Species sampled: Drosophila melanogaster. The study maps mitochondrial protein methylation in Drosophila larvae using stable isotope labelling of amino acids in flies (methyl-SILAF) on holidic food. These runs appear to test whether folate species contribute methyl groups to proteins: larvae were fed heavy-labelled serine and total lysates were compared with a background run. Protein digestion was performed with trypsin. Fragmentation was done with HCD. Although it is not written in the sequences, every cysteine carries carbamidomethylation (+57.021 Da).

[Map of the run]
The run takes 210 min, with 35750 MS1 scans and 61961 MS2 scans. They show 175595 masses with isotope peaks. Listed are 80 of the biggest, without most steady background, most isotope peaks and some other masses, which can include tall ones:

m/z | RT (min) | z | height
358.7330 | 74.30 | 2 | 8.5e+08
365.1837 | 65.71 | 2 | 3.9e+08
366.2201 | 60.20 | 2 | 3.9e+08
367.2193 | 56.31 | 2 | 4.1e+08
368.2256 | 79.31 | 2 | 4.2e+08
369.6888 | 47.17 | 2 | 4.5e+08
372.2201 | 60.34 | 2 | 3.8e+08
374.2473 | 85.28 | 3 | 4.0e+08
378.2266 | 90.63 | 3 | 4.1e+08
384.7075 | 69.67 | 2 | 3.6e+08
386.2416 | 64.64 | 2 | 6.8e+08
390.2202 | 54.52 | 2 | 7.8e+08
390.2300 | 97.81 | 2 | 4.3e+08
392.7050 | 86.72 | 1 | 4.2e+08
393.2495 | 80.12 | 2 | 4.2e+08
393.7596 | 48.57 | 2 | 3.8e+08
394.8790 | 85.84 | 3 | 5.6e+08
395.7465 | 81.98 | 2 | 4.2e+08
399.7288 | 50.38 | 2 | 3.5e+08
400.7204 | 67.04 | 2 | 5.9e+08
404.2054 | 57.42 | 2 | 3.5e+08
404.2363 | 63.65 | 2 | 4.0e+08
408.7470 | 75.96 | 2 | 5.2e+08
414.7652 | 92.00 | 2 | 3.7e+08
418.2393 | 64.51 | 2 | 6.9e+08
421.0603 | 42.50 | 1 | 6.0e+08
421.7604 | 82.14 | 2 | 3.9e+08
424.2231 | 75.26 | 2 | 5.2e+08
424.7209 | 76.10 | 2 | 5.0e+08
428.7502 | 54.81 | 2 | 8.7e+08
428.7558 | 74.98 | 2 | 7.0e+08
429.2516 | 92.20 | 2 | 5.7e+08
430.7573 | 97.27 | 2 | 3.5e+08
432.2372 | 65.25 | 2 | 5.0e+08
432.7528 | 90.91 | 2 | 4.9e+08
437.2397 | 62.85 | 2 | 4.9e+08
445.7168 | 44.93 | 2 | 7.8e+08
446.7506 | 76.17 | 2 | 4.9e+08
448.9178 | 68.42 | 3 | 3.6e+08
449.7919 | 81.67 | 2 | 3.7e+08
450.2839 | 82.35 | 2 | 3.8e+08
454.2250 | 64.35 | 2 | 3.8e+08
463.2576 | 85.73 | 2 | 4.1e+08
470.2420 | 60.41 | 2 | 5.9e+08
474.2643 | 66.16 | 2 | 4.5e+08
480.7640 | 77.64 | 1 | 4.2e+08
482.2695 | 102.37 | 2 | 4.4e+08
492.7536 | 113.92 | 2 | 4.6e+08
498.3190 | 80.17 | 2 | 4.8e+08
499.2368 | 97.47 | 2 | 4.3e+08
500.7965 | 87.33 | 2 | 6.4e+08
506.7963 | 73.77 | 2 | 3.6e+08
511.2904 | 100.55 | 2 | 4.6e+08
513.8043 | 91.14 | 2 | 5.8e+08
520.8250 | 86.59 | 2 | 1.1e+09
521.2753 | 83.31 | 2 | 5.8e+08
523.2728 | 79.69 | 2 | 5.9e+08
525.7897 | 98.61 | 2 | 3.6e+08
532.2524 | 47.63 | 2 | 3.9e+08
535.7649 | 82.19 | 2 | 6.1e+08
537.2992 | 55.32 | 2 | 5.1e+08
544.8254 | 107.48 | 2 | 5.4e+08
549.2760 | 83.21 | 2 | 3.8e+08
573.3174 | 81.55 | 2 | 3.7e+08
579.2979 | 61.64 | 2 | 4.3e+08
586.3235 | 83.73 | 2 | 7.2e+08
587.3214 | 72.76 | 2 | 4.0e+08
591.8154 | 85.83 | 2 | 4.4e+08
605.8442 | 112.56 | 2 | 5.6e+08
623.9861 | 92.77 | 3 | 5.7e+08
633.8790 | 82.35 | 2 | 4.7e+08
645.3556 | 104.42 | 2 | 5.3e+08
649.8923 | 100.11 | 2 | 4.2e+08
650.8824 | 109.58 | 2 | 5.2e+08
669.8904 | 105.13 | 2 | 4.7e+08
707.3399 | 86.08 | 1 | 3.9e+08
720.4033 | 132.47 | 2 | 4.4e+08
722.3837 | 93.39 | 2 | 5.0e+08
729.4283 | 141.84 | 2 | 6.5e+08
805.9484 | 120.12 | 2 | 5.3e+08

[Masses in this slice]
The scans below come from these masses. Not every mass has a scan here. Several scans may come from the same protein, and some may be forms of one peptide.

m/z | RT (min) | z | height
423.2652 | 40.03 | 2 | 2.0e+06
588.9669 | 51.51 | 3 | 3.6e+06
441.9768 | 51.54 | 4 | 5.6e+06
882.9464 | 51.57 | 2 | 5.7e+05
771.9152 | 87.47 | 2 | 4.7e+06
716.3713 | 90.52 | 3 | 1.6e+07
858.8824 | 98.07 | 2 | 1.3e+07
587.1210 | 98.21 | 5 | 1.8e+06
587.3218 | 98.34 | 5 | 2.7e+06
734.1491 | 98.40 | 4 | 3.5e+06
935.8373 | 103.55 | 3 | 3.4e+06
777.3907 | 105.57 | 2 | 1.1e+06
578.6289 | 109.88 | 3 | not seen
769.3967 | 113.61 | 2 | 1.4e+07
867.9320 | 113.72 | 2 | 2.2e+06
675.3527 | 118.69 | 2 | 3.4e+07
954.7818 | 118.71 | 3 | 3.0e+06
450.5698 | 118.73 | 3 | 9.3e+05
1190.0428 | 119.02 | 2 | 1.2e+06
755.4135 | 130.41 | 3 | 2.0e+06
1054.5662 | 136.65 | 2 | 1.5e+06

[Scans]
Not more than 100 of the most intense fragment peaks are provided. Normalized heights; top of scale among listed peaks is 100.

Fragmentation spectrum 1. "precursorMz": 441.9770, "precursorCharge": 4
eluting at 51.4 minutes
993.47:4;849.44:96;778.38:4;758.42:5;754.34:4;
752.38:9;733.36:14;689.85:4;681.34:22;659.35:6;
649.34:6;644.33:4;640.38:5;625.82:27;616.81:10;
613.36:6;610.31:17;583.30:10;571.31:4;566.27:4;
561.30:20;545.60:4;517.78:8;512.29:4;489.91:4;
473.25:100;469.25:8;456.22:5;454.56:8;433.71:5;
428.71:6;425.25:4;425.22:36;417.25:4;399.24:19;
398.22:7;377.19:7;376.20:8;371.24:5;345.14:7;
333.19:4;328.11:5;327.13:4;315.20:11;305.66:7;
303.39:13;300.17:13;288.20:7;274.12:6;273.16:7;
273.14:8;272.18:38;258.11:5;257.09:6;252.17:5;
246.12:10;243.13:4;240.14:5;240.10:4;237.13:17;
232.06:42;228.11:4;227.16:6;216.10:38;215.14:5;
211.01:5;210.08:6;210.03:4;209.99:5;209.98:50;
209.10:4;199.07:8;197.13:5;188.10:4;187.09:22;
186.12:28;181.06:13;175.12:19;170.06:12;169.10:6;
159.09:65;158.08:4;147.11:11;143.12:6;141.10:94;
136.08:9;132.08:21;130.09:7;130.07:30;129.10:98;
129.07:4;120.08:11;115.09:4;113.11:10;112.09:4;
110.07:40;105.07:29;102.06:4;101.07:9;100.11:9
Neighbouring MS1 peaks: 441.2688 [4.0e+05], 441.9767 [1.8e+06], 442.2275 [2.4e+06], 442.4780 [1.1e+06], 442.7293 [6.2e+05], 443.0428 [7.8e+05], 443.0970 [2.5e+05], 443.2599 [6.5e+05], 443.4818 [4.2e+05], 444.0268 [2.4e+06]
Suggested sequence: LWSQESGKPAAHPNSR
Certainty: almost certain, 99%
Other candidates: -
Peaks accounted for: 175.12 is y1, 376.20 is y3, 473.25 is y4, 237.13 is y4 2+, 610.31 is y5, 305.66 is y5 2+, 681.34 is y6, 752.38 is y7, 849.44 is y8, 425.22 is y8 2+, 517.78 is y10 2+, 561.30 is y11 2+, 625.82 is y12 2+, 689.85 is y13 2+, 733.36 is y14 2+, 300.17 is b2, 456.22 is y4-NH3, 616.81 is y12-H2O 2+, 272.18 is a2, 240.14 is int. PAA, 273.16 is int. SGK, 327.13 is int. SQE-H2O, 345.14 is int. SQE, 377.19 is int. PAAH, 101.07 is immonium Q, 102.06 is immonium E, 110.07 is immonium H, 112.09 is immonium R-NH3, 159.09 is immonium W

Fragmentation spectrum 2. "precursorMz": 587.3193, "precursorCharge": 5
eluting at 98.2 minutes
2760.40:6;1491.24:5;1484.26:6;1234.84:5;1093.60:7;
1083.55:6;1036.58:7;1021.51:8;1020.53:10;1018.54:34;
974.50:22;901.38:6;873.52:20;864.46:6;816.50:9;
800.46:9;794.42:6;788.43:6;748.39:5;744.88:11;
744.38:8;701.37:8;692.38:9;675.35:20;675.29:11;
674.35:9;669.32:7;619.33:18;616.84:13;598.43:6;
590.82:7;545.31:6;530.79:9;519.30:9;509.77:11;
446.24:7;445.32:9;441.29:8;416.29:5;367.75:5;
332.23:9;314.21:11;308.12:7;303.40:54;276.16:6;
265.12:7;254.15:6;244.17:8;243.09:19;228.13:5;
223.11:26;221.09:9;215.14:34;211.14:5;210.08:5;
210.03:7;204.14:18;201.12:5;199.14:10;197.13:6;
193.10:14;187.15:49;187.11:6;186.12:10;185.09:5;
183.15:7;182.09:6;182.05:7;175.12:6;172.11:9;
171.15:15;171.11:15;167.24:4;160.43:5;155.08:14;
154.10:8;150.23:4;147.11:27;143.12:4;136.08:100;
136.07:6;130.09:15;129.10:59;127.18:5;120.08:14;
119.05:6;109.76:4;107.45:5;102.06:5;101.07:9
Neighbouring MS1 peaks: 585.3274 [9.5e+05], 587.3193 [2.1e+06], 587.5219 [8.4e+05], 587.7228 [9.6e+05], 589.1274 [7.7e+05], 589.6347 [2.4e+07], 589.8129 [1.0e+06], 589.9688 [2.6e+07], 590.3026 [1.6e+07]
Suggested sequence: TIVLHKPAENEIVSYGSGYGGNSLLGKK selected as M+1
Certainty: highly likely, 85%
Other candidates: -
Peaks accounted for: 147.11 is y1, 332.23 is y3, 445.32 is y4, 816.50 is y8, 873.52 is y9, 1036.58 is y10, 1093.60 is y11, 590.82 is y12 2+, 619.33 is y13 2+, 744.38 is y15 2+, 215.14 is b2, 314.21 is b3, 616.84 is b11 2+, 129.10 is y1-H2O, 130.09 is y1-NH3, 197.13 is b2-H2O, 187.15 is a2, 308.12 is int. SYG, 102.06 is immonium E, 136.08 is immonium Y, 744.88 is y15 2+ iso1

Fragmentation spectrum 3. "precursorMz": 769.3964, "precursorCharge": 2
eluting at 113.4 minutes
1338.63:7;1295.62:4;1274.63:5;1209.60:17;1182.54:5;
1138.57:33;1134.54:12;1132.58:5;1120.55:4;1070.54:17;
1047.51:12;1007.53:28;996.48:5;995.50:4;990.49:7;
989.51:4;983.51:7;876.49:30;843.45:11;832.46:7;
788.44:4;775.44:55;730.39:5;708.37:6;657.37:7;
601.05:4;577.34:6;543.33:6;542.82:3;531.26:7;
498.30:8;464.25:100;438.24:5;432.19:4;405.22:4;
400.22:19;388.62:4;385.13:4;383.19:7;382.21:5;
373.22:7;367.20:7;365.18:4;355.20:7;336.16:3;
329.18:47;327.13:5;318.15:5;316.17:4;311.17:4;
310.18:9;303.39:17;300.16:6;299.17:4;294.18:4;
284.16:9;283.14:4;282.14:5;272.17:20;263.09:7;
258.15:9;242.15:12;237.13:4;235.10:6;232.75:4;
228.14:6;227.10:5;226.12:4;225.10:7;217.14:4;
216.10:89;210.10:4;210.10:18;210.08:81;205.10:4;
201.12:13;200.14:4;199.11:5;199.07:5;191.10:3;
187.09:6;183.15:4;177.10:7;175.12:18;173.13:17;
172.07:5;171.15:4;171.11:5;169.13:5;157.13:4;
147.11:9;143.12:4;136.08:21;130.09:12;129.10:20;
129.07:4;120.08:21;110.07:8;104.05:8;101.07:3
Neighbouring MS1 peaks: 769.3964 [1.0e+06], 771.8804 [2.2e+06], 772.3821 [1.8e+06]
Suggested sequence: TNLAMMTPTLPGYK
Certainty: almost certain, 99%
Other candidates: -
Peaks accounted for: 147.11 is y1, 310.18 is y2, 367.20 is y3, 464.25 is y4, 577.34 is y5, 775.44 is y7, 876.49 is y8, 1007.53 is y9, 1138.57 is y10, 1209.60 is y11, 216.10 is b2, 329.18 is b3, 400.22 is b4, 531.26 is b5, 129.10 is y1-H2O, 130.09 is y1-NH3, 989.51 is y9-H2O, 1120.55 is y10-H2O, 199.07 is b2-NH3, 311.17 is b3-H2O, 382.21 is b4-H2O, 383.19 is b4-NH3, 171.11 is int. TP-CO, 199.11 is int. TP, 200.14 is int. NL-CO, 228.14 is int. NL, 235.10 is int. MM-CO, 263.09 is int. MM, 282.14 is int. TPT-H2O, 299.17 is int. NLA, 300.16 is int. TPT, 316.17 is int. LAM, 318.15 is int. PGY, 104.05 is immonium M, 136.08 is immonium Y

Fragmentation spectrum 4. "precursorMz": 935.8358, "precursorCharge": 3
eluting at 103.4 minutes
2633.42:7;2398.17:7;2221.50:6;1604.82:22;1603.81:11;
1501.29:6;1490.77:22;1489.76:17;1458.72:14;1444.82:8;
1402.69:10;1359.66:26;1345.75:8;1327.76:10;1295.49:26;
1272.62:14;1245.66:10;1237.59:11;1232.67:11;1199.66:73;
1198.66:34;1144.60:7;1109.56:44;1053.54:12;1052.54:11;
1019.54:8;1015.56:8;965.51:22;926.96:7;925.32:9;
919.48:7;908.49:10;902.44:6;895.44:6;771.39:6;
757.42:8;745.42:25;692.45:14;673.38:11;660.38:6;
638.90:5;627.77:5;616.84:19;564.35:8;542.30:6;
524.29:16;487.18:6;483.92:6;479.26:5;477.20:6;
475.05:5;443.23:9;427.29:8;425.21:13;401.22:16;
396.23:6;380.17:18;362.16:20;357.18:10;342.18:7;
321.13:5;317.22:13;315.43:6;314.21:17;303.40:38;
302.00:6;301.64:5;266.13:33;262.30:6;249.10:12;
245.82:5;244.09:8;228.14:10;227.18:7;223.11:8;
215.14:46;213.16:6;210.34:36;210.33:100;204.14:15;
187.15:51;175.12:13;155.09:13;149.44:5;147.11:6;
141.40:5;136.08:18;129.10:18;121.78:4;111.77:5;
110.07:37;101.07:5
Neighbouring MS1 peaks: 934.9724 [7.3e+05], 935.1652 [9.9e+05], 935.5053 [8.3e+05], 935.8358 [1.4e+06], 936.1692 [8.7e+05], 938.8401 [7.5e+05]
Suggested sequence: TIVLHKPAENEIVSYGSGYGGNSLLGK selected as M+2
Certainty: almost certain, 99%
Other candidates: -
Peaks accounted for: 147.11 is y1, 204.14 is y2, 317.22 is y3, 745.42 is y8, 908.49 is y9, 965.51 is y10, 1052.54 is y11, 1109.56 is y12, 1272.62 is y13, 1359.66 is y14, 1458.72 is y15, 215.14 is b2, 314.21 is b3, 427.29 is b4, 564.35 is b5, 692.45 is b6, 1232.67 is b11, 616.84 is b11 2+, 1345.75 is b12, 673.38 is b12 2+, 1444.82 is b13, 129.10 is y1-H2O, 757.42 is b14-H2O 2+, 187.15 is a2, 357.18 is int. NEI, 110.07 is immonium H, 136.08 is immonium Y, 1053.54 is y11 iso1

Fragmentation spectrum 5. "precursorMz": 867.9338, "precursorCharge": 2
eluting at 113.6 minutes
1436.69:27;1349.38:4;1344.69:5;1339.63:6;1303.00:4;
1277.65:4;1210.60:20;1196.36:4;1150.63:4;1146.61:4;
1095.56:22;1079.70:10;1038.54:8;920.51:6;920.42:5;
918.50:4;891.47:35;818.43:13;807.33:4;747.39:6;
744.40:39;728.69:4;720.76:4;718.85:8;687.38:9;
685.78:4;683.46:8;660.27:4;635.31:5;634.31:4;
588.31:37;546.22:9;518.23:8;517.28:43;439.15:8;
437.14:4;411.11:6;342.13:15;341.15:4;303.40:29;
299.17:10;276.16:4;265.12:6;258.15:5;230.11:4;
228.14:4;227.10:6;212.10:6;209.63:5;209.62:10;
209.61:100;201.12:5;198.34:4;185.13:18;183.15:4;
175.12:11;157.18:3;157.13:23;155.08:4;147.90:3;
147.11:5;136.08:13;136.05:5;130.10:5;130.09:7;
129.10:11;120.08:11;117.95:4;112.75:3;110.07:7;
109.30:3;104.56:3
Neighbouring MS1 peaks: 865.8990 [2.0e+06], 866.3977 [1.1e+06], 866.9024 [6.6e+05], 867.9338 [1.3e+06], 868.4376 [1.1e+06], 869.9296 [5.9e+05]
Suggested sequence: AINPEN(deam)GFFGVAPGTSR
Certainty: almost certain, 99%
Other candidates: -
Peaks accounted for: 175.12 is y1, 517.28 is y5, 588.31 is y6, 687.38 is y7, 744.40 is y8, 891.47 is y9, 1038.54 is y10, 1095.56 is y11, 1210.60 is y12, 1339.63 is y13, 1436.69 is y14, 718.85 is y14 2+, 185.13 is b2, 299.17 is b3, 157.13 is a2, 155.08 is int. PG, 212.10 is int. NP, 227.10 is int. PE, 228.14 is int. IN, 341.15 is int. NPE, 342.13 is int. PEN(deam), 546.22 is int. PEN(deam)GF, 120.08 is immonium F

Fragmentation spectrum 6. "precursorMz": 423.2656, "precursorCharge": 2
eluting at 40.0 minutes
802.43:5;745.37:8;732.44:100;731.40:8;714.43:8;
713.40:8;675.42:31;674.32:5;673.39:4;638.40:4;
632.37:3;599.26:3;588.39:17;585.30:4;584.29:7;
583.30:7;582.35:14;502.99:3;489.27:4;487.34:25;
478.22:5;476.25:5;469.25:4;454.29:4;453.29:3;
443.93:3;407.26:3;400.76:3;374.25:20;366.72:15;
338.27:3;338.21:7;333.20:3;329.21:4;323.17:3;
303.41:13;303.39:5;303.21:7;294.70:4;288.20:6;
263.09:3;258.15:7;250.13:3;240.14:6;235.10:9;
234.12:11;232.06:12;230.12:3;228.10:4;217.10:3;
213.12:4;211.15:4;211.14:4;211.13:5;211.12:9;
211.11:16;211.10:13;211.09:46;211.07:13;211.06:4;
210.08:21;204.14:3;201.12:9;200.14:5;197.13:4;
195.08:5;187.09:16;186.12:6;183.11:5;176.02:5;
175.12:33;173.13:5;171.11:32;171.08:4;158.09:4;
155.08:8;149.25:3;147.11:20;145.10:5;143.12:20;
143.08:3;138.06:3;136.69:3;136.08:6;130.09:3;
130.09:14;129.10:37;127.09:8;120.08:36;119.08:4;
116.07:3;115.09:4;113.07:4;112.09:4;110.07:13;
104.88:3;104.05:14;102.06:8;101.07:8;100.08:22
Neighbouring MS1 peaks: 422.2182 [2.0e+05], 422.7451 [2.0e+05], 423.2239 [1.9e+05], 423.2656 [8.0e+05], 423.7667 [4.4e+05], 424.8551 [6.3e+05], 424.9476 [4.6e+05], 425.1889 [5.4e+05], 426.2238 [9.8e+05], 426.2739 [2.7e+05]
Suggested sequence: IGSTIAKR
Certainty: almost certain, 99%
Other candidates: -
Peaks accounted for: 175.12 is y1, 303.21 is y2, 374.25 is y3, 487.34 is y4, 588.39 is y5, 294.70 is y5 2+, 675.42 is y6, 338.21 is y6 2+, 732.44 is y7, 366.72 is y7 2+, 171.11 is b2, 258.15 is b3, 158.09 is y1-NH3, 329.21 is y6-H2O 2+, 714.43 is y7-H2O, 240.14 is b3-H2O, 143.12 is a2, 112.09 is immonium R-NH3

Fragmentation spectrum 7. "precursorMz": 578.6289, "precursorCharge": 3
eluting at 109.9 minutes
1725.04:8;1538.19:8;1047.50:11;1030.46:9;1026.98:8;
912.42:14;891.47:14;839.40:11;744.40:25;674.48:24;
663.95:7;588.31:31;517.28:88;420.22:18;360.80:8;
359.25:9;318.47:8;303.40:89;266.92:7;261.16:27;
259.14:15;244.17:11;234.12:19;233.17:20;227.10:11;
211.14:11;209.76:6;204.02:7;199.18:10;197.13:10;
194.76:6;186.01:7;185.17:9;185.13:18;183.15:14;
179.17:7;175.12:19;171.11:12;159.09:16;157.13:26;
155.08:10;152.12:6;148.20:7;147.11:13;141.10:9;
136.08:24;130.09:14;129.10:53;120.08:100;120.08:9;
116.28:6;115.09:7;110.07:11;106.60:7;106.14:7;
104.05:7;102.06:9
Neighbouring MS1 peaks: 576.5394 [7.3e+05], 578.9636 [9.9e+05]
Compared with scan 5, this peptide measures about 0.99 Da lighter. The peaks in common include that scan's b2, y1, y5, y6, y8 and y9.
Suggested sequence: AINPENGFFGVAPGTSR
Certainty: almost certain, 99%
Other candidates: -
Peaks accounted for: 175.12 is y1, 420.22 is y4, 517.28 is y5, 259.14 is y5 2+, 588.31 is y6, 744.40 is y8, 891.47 is y9, 185.13 is b2, 1047.50 is b10, 1030.46 is b10-NH3, 157.13 is a2, 102.06 is immonium E, 120.08 is immonium F

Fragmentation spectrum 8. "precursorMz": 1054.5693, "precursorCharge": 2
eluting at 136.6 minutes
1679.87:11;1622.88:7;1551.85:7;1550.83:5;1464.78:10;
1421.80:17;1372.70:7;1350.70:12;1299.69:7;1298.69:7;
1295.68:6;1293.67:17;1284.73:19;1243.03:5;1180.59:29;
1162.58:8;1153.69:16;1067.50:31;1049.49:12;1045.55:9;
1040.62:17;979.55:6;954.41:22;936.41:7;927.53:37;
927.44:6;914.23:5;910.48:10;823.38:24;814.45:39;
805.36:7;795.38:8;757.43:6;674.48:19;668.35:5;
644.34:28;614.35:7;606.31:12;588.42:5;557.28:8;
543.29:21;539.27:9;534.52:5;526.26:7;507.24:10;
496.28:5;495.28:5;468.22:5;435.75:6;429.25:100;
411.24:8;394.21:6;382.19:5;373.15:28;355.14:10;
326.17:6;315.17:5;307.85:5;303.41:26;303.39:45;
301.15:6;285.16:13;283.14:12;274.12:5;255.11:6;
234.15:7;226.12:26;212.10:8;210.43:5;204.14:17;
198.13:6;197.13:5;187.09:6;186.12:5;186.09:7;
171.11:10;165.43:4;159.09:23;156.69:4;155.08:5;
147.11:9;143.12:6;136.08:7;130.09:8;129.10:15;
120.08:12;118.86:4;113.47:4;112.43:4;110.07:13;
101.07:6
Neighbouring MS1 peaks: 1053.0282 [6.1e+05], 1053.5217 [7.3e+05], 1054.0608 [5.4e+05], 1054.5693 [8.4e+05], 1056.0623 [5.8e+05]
Suggested sequence: EGWLAEHMLILGITNPQGK selected as M+1
Certainty: highly likely, 90%
Other candidates: -
Peaks accounted for: 147.11 is y1, 204.14 is y2, 429.25 is y4, 543.29 is y5, 644.34 is y6, 757.43 is y7, 814.45 is y8, 927.53 is y9, 1040.62 is y10, 1153.69 is y11, 1284.73 is y12, 1421.80 is y13, 1550.83 is y14, 373.15 is b3, 557.28 is b5, 823.38 is b7, 954.41 is b8, 1067.50 is b9, 1180.59 is b10, 1293.67 is b11, 1350.70 is b12, 129.10 is y1-H2O, 130.09 is y1-NH3, 186.12 is y2-H2O, 315.17 is y3-NH3, 411.24 is y4-H2O, 526.26 is y5-NH3, 355.14 is b3-H2O, 468.22 is b4-H2O, 539.27 is b5-H2O, 805.36 is b7-H2O, 936.41 is b8-H2O, 1049.49 is b9-H2O, 1162.58 is b10-H2O, 795.38 is a7, 1045.55 is precursor-NH3 2+, 143.12 is int. LG-CO, 171.11 is int. LG, 186.09 is int. QG, 198.13 is int. PQ-CO, 212.10 is int. NP, 226.12 is int. PQ, 283.14 is int. PQG, 382.19 is int. HML, 495.28 is int. HMLI, 101.07 is immonium Q, 110.07 is immonium H, 159.09 is immonium W

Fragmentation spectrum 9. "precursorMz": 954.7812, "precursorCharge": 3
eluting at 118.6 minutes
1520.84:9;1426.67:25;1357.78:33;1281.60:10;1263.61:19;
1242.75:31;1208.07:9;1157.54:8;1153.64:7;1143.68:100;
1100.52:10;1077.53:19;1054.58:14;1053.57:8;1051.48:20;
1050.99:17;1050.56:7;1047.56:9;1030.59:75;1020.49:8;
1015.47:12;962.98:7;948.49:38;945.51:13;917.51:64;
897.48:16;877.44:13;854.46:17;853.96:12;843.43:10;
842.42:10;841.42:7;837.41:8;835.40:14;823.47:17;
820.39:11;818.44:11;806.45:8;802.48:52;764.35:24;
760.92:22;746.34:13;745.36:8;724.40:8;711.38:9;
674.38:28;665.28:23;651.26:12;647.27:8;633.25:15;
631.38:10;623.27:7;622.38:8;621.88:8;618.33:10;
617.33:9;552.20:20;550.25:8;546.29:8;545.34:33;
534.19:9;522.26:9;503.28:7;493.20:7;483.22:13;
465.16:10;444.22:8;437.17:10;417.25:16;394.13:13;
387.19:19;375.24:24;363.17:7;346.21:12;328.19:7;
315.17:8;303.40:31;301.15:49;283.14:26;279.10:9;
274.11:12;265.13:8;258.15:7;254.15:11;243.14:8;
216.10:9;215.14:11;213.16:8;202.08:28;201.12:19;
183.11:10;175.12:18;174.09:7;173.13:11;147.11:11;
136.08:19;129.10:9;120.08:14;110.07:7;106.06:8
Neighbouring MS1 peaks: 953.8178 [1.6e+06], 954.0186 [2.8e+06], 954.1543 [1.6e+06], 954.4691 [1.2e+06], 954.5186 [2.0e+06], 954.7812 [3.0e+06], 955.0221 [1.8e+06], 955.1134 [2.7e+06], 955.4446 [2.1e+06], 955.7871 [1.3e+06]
Suggested sequence: NSVFTNVASTSDGGVYWEGMEKDQLK
Certainty: almost certain, 99%
Other candidates: -
Peaks accounted for: 147.11 is y1, 503.28 is y4, 631.38 is y5, 948.49 is y8, 1077.53 is y9, 1263.61 is y10, 1426.67 is y11, 820.39 is y14 2+, 1015.47 is y18 2+, 1050.99 is y19 2+, 1100.52 is y20 2+, 1157.54 is y21 2+, 1208.07 is y22 2+, 1281.60 is y23 2+, 202.08 is b2, 301.15 is b3, 129.10 is y1-H2O, 283.14 is b3-H2O, 745.36 is b7-NH3, 174.09 is a2, 258.15 is int. VAS, 315.17 is int. TNV, 363.17 is int. FTN, 120.08 is immonium F, 136.08 is immonium Y

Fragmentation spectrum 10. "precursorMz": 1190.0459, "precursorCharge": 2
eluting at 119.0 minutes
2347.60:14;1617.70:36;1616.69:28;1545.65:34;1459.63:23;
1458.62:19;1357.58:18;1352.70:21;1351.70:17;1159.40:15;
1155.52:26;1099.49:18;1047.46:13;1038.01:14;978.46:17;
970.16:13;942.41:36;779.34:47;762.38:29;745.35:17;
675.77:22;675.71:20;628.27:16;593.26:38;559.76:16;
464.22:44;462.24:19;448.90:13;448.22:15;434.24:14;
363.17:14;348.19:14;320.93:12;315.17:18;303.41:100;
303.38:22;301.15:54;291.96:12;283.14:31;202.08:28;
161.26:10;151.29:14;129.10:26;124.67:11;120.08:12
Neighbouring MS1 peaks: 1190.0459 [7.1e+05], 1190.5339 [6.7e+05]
Suggested sequence: NSVFTNVASTSDGGVYWEGMEK selected as M+1
Certainty: almost certain, 99%
Other candidates: -
Peaks accounted for: 464.22 is y4, 593.26 is y5, 779.34 is y6, 942.41 is y7, 1155.52 is y10, 1357.58 is y12, 1458.62 is y13, 1545.65 is y14, 1616.69 is y15, 202.08 is b2, 301.15 is b3, 448.22 is b4, 762.38 is b7, 129.10 is y1-H2O, 283.14 is b3-H2O, 745.35 is b7-NH3, 315.17 is int. TNV, 348.19 is int. VFT, 363.17 is int. FTN, 462.24 is int. VFTN, 120.08 is immonium F, 1459.63 is y13 iso1, 1617.70 is y15 iso1

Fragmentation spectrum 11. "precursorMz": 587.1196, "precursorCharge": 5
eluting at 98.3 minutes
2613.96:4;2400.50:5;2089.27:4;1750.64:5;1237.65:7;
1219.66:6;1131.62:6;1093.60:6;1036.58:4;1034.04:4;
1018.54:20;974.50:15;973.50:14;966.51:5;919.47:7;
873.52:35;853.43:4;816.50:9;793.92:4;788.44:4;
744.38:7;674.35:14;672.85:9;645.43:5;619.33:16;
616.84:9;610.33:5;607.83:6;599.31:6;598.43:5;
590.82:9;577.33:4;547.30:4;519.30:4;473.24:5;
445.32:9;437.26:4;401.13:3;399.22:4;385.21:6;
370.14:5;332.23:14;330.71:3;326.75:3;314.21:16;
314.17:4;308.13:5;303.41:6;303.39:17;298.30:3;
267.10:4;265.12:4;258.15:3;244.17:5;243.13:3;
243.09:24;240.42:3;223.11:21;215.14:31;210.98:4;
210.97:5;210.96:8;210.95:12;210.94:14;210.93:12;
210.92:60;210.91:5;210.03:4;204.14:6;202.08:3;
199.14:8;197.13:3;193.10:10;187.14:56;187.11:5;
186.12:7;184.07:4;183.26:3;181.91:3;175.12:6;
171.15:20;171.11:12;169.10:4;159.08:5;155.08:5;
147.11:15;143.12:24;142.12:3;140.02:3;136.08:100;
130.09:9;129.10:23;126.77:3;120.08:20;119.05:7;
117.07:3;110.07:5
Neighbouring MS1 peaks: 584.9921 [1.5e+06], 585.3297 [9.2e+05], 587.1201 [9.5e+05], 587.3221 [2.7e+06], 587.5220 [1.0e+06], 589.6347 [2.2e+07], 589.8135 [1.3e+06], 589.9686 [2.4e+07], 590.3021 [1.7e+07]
Suggested sequence: TIVLHKPAENEIVSYGSGYGGNSLLGKK
Certainty: almost certain, 98%
Other candidates: -
Peaks accounted for: 147.11 is y1, 332.23 is y3, 445.32 is y4, 645.43 is y6, 816.50 is y8, 873.52 is y9, 437.26 is y9 2+, 1036.58 is y10, 1093.60 is y11, 547.30 is y11 2+, 590.82 is y12 2+, 1237.65 is y13, 619.33 is y13 2+, 744.38 is y15 2+, 793.92 is y16 2+, 215.14 is b2, 314.21 is b3, 616.84 is b11 2+, 129.10 is y1-H2O, 130.09 is y1-NH3, 1219.66 is y13-H2O, 197.13 is b2-H2O, 607.83 is b11-H2O 2+, 187.14 is a2, 143.12 is int. LG-CO, 169.10 is int. PA, 171.11 is int. LG, 184.07 is int. NS-H2O, 186.12 is int. GK, 187.11 is int. VS, 202.08 is int. NS, 243.13 is int. EI, 308.13 is int. SYG, 110.07 is immonium H, 136.08 is immonium Y

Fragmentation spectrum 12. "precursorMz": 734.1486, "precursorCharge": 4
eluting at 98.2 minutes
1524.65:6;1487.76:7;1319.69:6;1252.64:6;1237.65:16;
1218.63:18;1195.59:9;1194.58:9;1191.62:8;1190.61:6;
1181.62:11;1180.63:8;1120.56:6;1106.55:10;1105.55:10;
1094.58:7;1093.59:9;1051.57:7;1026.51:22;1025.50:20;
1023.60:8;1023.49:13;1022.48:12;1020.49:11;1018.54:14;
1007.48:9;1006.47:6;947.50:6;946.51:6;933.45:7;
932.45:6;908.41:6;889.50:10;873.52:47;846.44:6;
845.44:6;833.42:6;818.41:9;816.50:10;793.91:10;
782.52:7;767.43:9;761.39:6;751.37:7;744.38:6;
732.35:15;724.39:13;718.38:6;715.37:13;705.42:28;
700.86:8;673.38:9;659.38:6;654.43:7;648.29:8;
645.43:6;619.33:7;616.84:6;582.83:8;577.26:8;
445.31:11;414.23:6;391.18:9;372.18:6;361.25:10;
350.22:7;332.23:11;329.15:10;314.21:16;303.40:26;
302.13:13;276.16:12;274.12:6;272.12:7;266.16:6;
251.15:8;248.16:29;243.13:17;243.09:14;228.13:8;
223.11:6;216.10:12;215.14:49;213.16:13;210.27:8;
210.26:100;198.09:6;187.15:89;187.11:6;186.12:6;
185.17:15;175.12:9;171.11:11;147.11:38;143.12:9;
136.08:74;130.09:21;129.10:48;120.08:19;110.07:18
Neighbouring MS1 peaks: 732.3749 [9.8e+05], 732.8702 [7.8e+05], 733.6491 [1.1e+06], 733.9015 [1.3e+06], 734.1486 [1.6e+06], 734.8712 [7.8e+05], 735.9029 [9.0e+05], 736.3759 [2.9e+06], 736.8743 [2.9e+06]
Suggested sequence: TIVLHKPAENEIVSYGSGYGGNSLLGKK selected as M+2
Certainty: almost certain, 99%
Other candidates: -
Peaks accounted for: 147.11 is y1, 332.23 is y3, 445.31 is y4, 645.43 is y6, 816.50 is y8, 873.52 is y9, 1093.59 is y11, 1180.63 is y12, 1237.65 is y13, 619.33 is y13 2+, 700.86 is y14 2+, 1487.76 is y15, 744.38 is y15 2+, 793.91 is y16 2+, 1120.56 is y22 2+, 215.14 is b2, 314.21 is b3, 616.84 is b11 2+, 673.38 is b12 2+, 129.10 is y1-H2O, 130.09 is y1-NH3, 187.15 is a2, 350.22 is int. VLH, 110.07 is immonium H, 136.08 is immonium Y

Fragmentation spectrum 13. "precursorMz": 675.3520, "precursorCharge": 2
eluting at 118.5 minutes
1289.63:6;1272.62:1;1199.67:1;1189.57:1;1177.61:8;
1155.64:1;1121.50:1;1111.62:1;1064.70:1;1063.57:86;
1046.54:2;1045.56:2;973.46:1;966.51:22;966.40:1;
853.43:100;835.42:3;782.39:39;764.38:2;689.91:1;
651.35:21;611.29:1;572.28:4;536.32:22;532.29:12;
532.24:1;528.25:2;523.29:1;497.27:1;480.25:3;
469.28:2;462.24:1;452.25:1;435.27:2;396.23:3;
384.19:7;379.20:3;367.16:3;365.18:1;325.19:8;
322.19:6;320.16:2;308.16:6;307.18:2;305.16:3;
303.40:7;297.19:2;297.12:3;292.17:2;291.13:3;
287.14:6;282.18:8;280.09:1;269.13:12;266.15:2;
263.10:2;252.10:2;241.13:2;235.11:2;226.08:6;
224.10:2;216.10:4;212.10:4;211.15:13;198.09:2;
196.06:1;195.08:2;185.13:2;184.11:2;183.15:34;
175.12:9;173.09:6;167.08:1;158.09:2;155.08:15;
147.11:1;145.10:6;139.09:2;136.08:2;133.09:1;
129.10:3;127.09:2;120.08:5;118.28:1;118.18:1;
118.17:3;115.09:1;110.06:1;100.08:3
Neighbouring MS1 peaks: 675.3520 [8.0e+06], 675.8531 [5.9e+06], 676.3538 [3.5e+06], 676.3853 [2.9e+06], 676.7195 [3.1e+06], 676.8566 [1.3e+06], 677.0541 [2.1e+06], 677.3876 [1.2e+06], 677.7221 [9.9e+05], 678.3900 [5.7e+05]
Suggested sequence: ATNPIAMDTIFR
Certainty: almost certain, 99%
Other candidates: -
Peaks accounted for: 175.12 is y1, 322.19 is y2, 435.27 is y3, 536.32 is y4, 651.35 is y5, 782.39 is y6, 853.43 is y7, 966.51 is y8, 1063.57 is y9, 532.29 is y9 2+, 1177.61 is y10, 173.09 is b2, 287.14 is b3, 384.19 is b4, 497.27 is b5, 158.09 is y1-NH3, 305.16 is y2-NH3, 764.38 is y6-H2O, 835.42 is y7-H2O, 1045.56 is y9-H2O, 1046.54 is y9-NH3, 523.29 is y9-H2O 2+, 155.08 is b2-H2O, 269.13 is b3-H2O, 367.16 is b4-NH3, 480.25 is b5-NH3, 145.10 is a2, 469.28 is a5, 183.15 is int. PI-CO, 184.11 is int. NP-CO, 185.13 is int. IA, 198.09 is int. TN-H2O, 211.15 is int. PI, 212.10 is int. NP, 216.10 is int. TN, 282.18 is int. PIA, 325.19 is int. NPI, 396.23 is int. NPIA, 528.25 is int. PIAMD, 120.08 is immonium F

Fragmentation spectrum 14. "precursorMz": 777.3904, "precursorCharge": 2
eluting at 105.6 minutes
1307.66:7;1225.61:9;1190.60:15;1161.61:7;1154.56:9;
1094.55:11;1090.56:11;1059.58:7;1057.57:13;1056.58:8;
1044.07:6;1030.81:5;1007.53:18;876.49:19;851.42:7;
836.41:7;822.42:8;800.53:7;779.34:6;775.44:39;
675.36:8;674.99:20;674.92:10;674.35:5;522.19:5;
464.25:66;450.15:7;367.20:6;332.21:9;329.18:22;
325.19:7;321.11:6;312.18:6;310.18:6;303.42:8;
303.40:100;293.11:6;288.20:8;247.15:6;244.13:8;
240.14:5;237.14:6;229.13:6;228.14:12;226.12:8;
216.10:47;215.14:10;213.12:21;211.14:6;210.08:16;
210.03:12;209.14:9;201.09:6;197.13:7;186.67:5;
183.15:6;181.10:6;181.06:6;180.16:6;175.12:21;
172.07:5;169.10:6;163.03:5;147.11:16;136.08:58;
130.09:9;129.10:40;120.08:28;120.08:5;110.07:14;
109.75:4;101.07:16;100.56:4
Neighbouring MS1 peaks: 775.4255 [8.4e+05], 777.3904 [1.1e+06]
Against scan 3, this peptide measures about 15.99 Da heavier. Shared peaks include that scan's b3, y1, y2, y3, y4, y7, y8 and y9. Moved by the same mass: scan 3's y10 to 1154.56, y11 to 1225.61.
Suggested sequence: TNLAM(ox)MTPTLPGYK
Certainty: almost certain, 98%
Other candidates: -
Peaks accounted for: 147.11 is y1, 310.18 is y2, 367.20 is y3, 464.25 is y4, 775.44 is y7, 876.49 is y8, 1007.53 is y9, 1154.56 is y10, 1225.61 is y11, 216.10 is b2, 329.18 is b3, 129.10 is y1-H2O, 130.09 is y1-NH3, 1090.56 is y10-CH4SO, 1161.61 is y11-CH4SO, 136.08 is immonium Y

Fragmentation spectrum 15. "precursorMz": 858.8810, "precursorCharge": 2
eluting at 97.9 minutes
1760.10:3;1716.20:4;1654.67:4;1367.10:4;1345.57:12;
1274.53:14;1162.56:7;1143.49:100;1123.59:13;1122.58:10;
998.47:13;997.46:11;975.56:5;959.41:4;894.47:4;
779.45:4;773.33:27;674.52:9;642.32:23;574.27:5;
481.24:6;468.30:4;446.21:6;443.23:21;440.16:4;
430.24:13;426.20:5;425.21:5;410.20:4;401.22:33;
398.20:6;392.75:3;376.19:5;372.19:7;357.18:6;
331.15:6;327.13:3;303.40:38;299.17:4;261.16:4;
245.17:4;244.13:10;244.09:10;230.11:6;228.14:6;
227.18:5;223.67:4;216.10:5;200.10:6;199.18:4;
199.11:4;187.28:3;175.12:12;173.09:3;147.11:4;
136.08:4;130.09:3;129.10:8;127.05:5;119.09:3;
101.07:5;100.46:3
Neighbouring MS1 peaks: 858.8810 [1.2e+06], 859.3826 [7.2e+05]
Suggested sequence: SGVQAMPSWPCDPER
Certainty: almost certain, 99%
Other candidates: -
Peaks accounted for: 175.12 is y1, 401.22 is y3, 773.33 is y6, 959.41 is y7, 1143.49 is y9, 1274.53 is y10, 1345.57 is y11, 244.13 is b3, 372.19 is b4, 443.23 is b5, 574.27 is b6, 127.05 is b2-H2O, 425.21 is b5-H2O, 426.20 is b5-NH3, 200.10 is int. QA, 228.14 is int. VQ, 299.17 is int. VQA, 331.15 is int. QAM, 101.07 is immonium Q

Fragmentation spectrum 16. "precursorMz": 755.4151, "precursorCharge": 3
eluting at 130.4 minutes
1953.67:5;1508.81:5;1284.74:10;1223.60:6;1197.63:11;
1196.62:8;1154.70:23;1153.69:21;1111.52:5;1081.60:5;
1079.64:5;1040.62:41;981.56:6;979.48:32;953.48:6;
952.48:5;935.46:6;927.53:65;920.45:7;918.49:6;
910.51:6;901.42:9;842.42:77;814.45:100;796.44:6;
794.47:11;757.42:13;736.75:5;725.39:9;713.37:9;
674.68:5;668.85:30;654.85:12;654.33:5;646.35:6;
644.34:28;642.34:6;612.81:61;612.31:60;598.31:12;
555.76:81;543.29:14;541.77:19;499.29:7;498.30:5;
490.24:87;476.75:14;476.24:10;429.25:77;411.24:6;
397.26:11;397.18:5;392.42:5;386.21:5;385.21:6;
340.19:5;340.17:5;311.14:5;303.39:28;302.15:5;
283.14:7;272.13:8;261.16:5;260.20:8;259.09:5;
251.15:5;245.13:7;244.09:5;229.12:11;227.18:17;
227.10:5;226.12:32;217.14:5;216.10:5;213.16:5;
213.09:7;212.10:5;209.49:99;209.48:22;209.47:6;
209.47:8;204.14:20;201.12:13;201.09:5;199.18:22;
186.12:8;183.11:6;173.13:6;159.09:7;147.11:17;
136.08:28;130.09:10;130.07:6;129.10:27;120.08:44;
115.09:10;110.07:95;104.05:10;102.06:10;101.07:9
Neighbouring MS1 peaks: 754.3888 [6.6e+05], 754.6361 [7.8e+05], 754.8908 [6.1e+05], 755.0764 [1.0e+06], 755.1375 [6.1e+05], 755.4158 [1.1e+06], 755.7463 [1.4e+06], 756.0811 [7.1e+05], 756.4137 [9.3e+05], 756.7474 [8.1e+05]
Suggested sequence: REGWLAEHMLILGITNPQGK selected as M+1
Certainty: almost certain, 99%
Other candidates: -
Peaks accounted for: 147.11 is y1, 204.14 is y2, 429.25 is y4, 543.29 is y5, 644.34 is y6, 757.42 is y7, 814.45 is y8, 927.53 is y9, 1040.62 is y10, 1153.69 is y11, 1284.74 is y12, 642.34 is b5, 713.37 is b6, 842.42 is b7, 979.48 is b8, 490.24 is b8 2+, 555.76 is b9 2+, 1223.60 is b10, 612.31 is b10 2+, 668.85 is b11 2+, 725.39 is b12 2+, 129.10 is y1-H2O, 130.09 is y1-NH3, 186.12 is y2-H2O, 411.24 is y4-H2O, 910.51 is y9-NH3, 199.18 is int. LI-CO, 201.09 is int. AE, 212.10 is int. NP, 216.10 is int. TN, 217.14 is int. ML-CO, 226.12 is int. PQ, 227.18 is int. LI, 245.13 is int. ML, 283.14 is int. PQG, 340.17 is int. NPQ, 397.18 is int. NPQG, 101.07 is immonium Q, 102.06 is immonium E, 104.05 is immonium M, 110.07 is immonium H, 159.09 is immonium W, 612.81 is b10 2+ iso1

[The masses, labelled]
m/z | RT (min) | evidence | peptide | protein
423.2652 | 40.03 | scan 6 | IGSTIAKR | Pepck2
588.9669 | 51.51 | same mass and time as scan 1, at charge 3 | LWSQESGKPAAHPNSR | Pepck2
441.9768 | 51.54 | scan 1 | LWSQESGKPAAHPNSR | Pepck2
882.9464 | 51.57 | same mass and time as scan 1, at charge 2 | LWSQESGKPAAHPNSR | Pepck2
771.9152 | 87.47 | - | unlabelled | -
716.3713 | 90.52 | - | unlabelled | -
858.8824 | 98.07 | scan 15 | SGVQAMPSWPCDPER | Pepck2
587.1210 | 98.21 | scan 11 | TIVLHKPAENEIVSYGSGYGGNSLLGKK | Pepck2
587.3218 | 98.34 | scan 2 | TIVLHKPAENEIVSYGSGYGGNSLLGKK selected as M+1 | Pepck2
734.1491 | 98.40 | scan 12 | TIVLHKPAENEIVSYGSGYGGNSLLGKK selected as M+2 | Pepck2
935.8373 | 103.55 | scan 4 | TIVLHKPAENEIVSYGSGYGGNSLLGK selected as M+2 | Pepck2
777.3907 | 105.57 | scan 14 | TNLAM(ox)MTPTLPGYK | Pepck2
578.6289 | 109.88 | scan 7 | AINPENGFFGVAPGTSR | Pepck2
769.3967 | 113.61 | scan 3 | TNLAMMTPTLPGYK | Pepck2
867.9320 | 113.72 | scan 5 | AINPEN(deam)GFFGVAPGTSR | Pepck2
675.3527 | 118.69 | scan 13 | ATNPIAMDTIFR | Pepck2
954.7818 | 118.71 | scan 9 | NSVFTNVASTSDGGVYWEGMEKDQLK | Pepck2
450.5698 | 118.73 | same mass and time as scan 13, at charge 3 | ATNPIAMDTIFR | Pepck2
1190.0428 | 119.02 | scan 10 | NSVFTNVASTSDGGVYWEGMEK selected as M+1 | Pepck2
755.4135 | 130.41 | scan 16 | REGWLAEHMLILGITNPQGK selected as M+1 | Pepck2
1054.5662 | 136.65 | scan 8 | EGWLAEHMLILGITNPQGK selected as M+1 | Pepck2

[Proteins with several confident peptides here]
- Scans 1, 2, 3, 4, 5, 6, 7, 8, 9, 10, 11, 12, 13, 14, 15 and 16: 12 peptides of Phosphoenolpyruvate carboxykinase [GTP] (Pepck2, Q7JXB5). These scans cover residues 220-262, 268-294, 309-322, 343-397 and 408-423 of its 638 residues.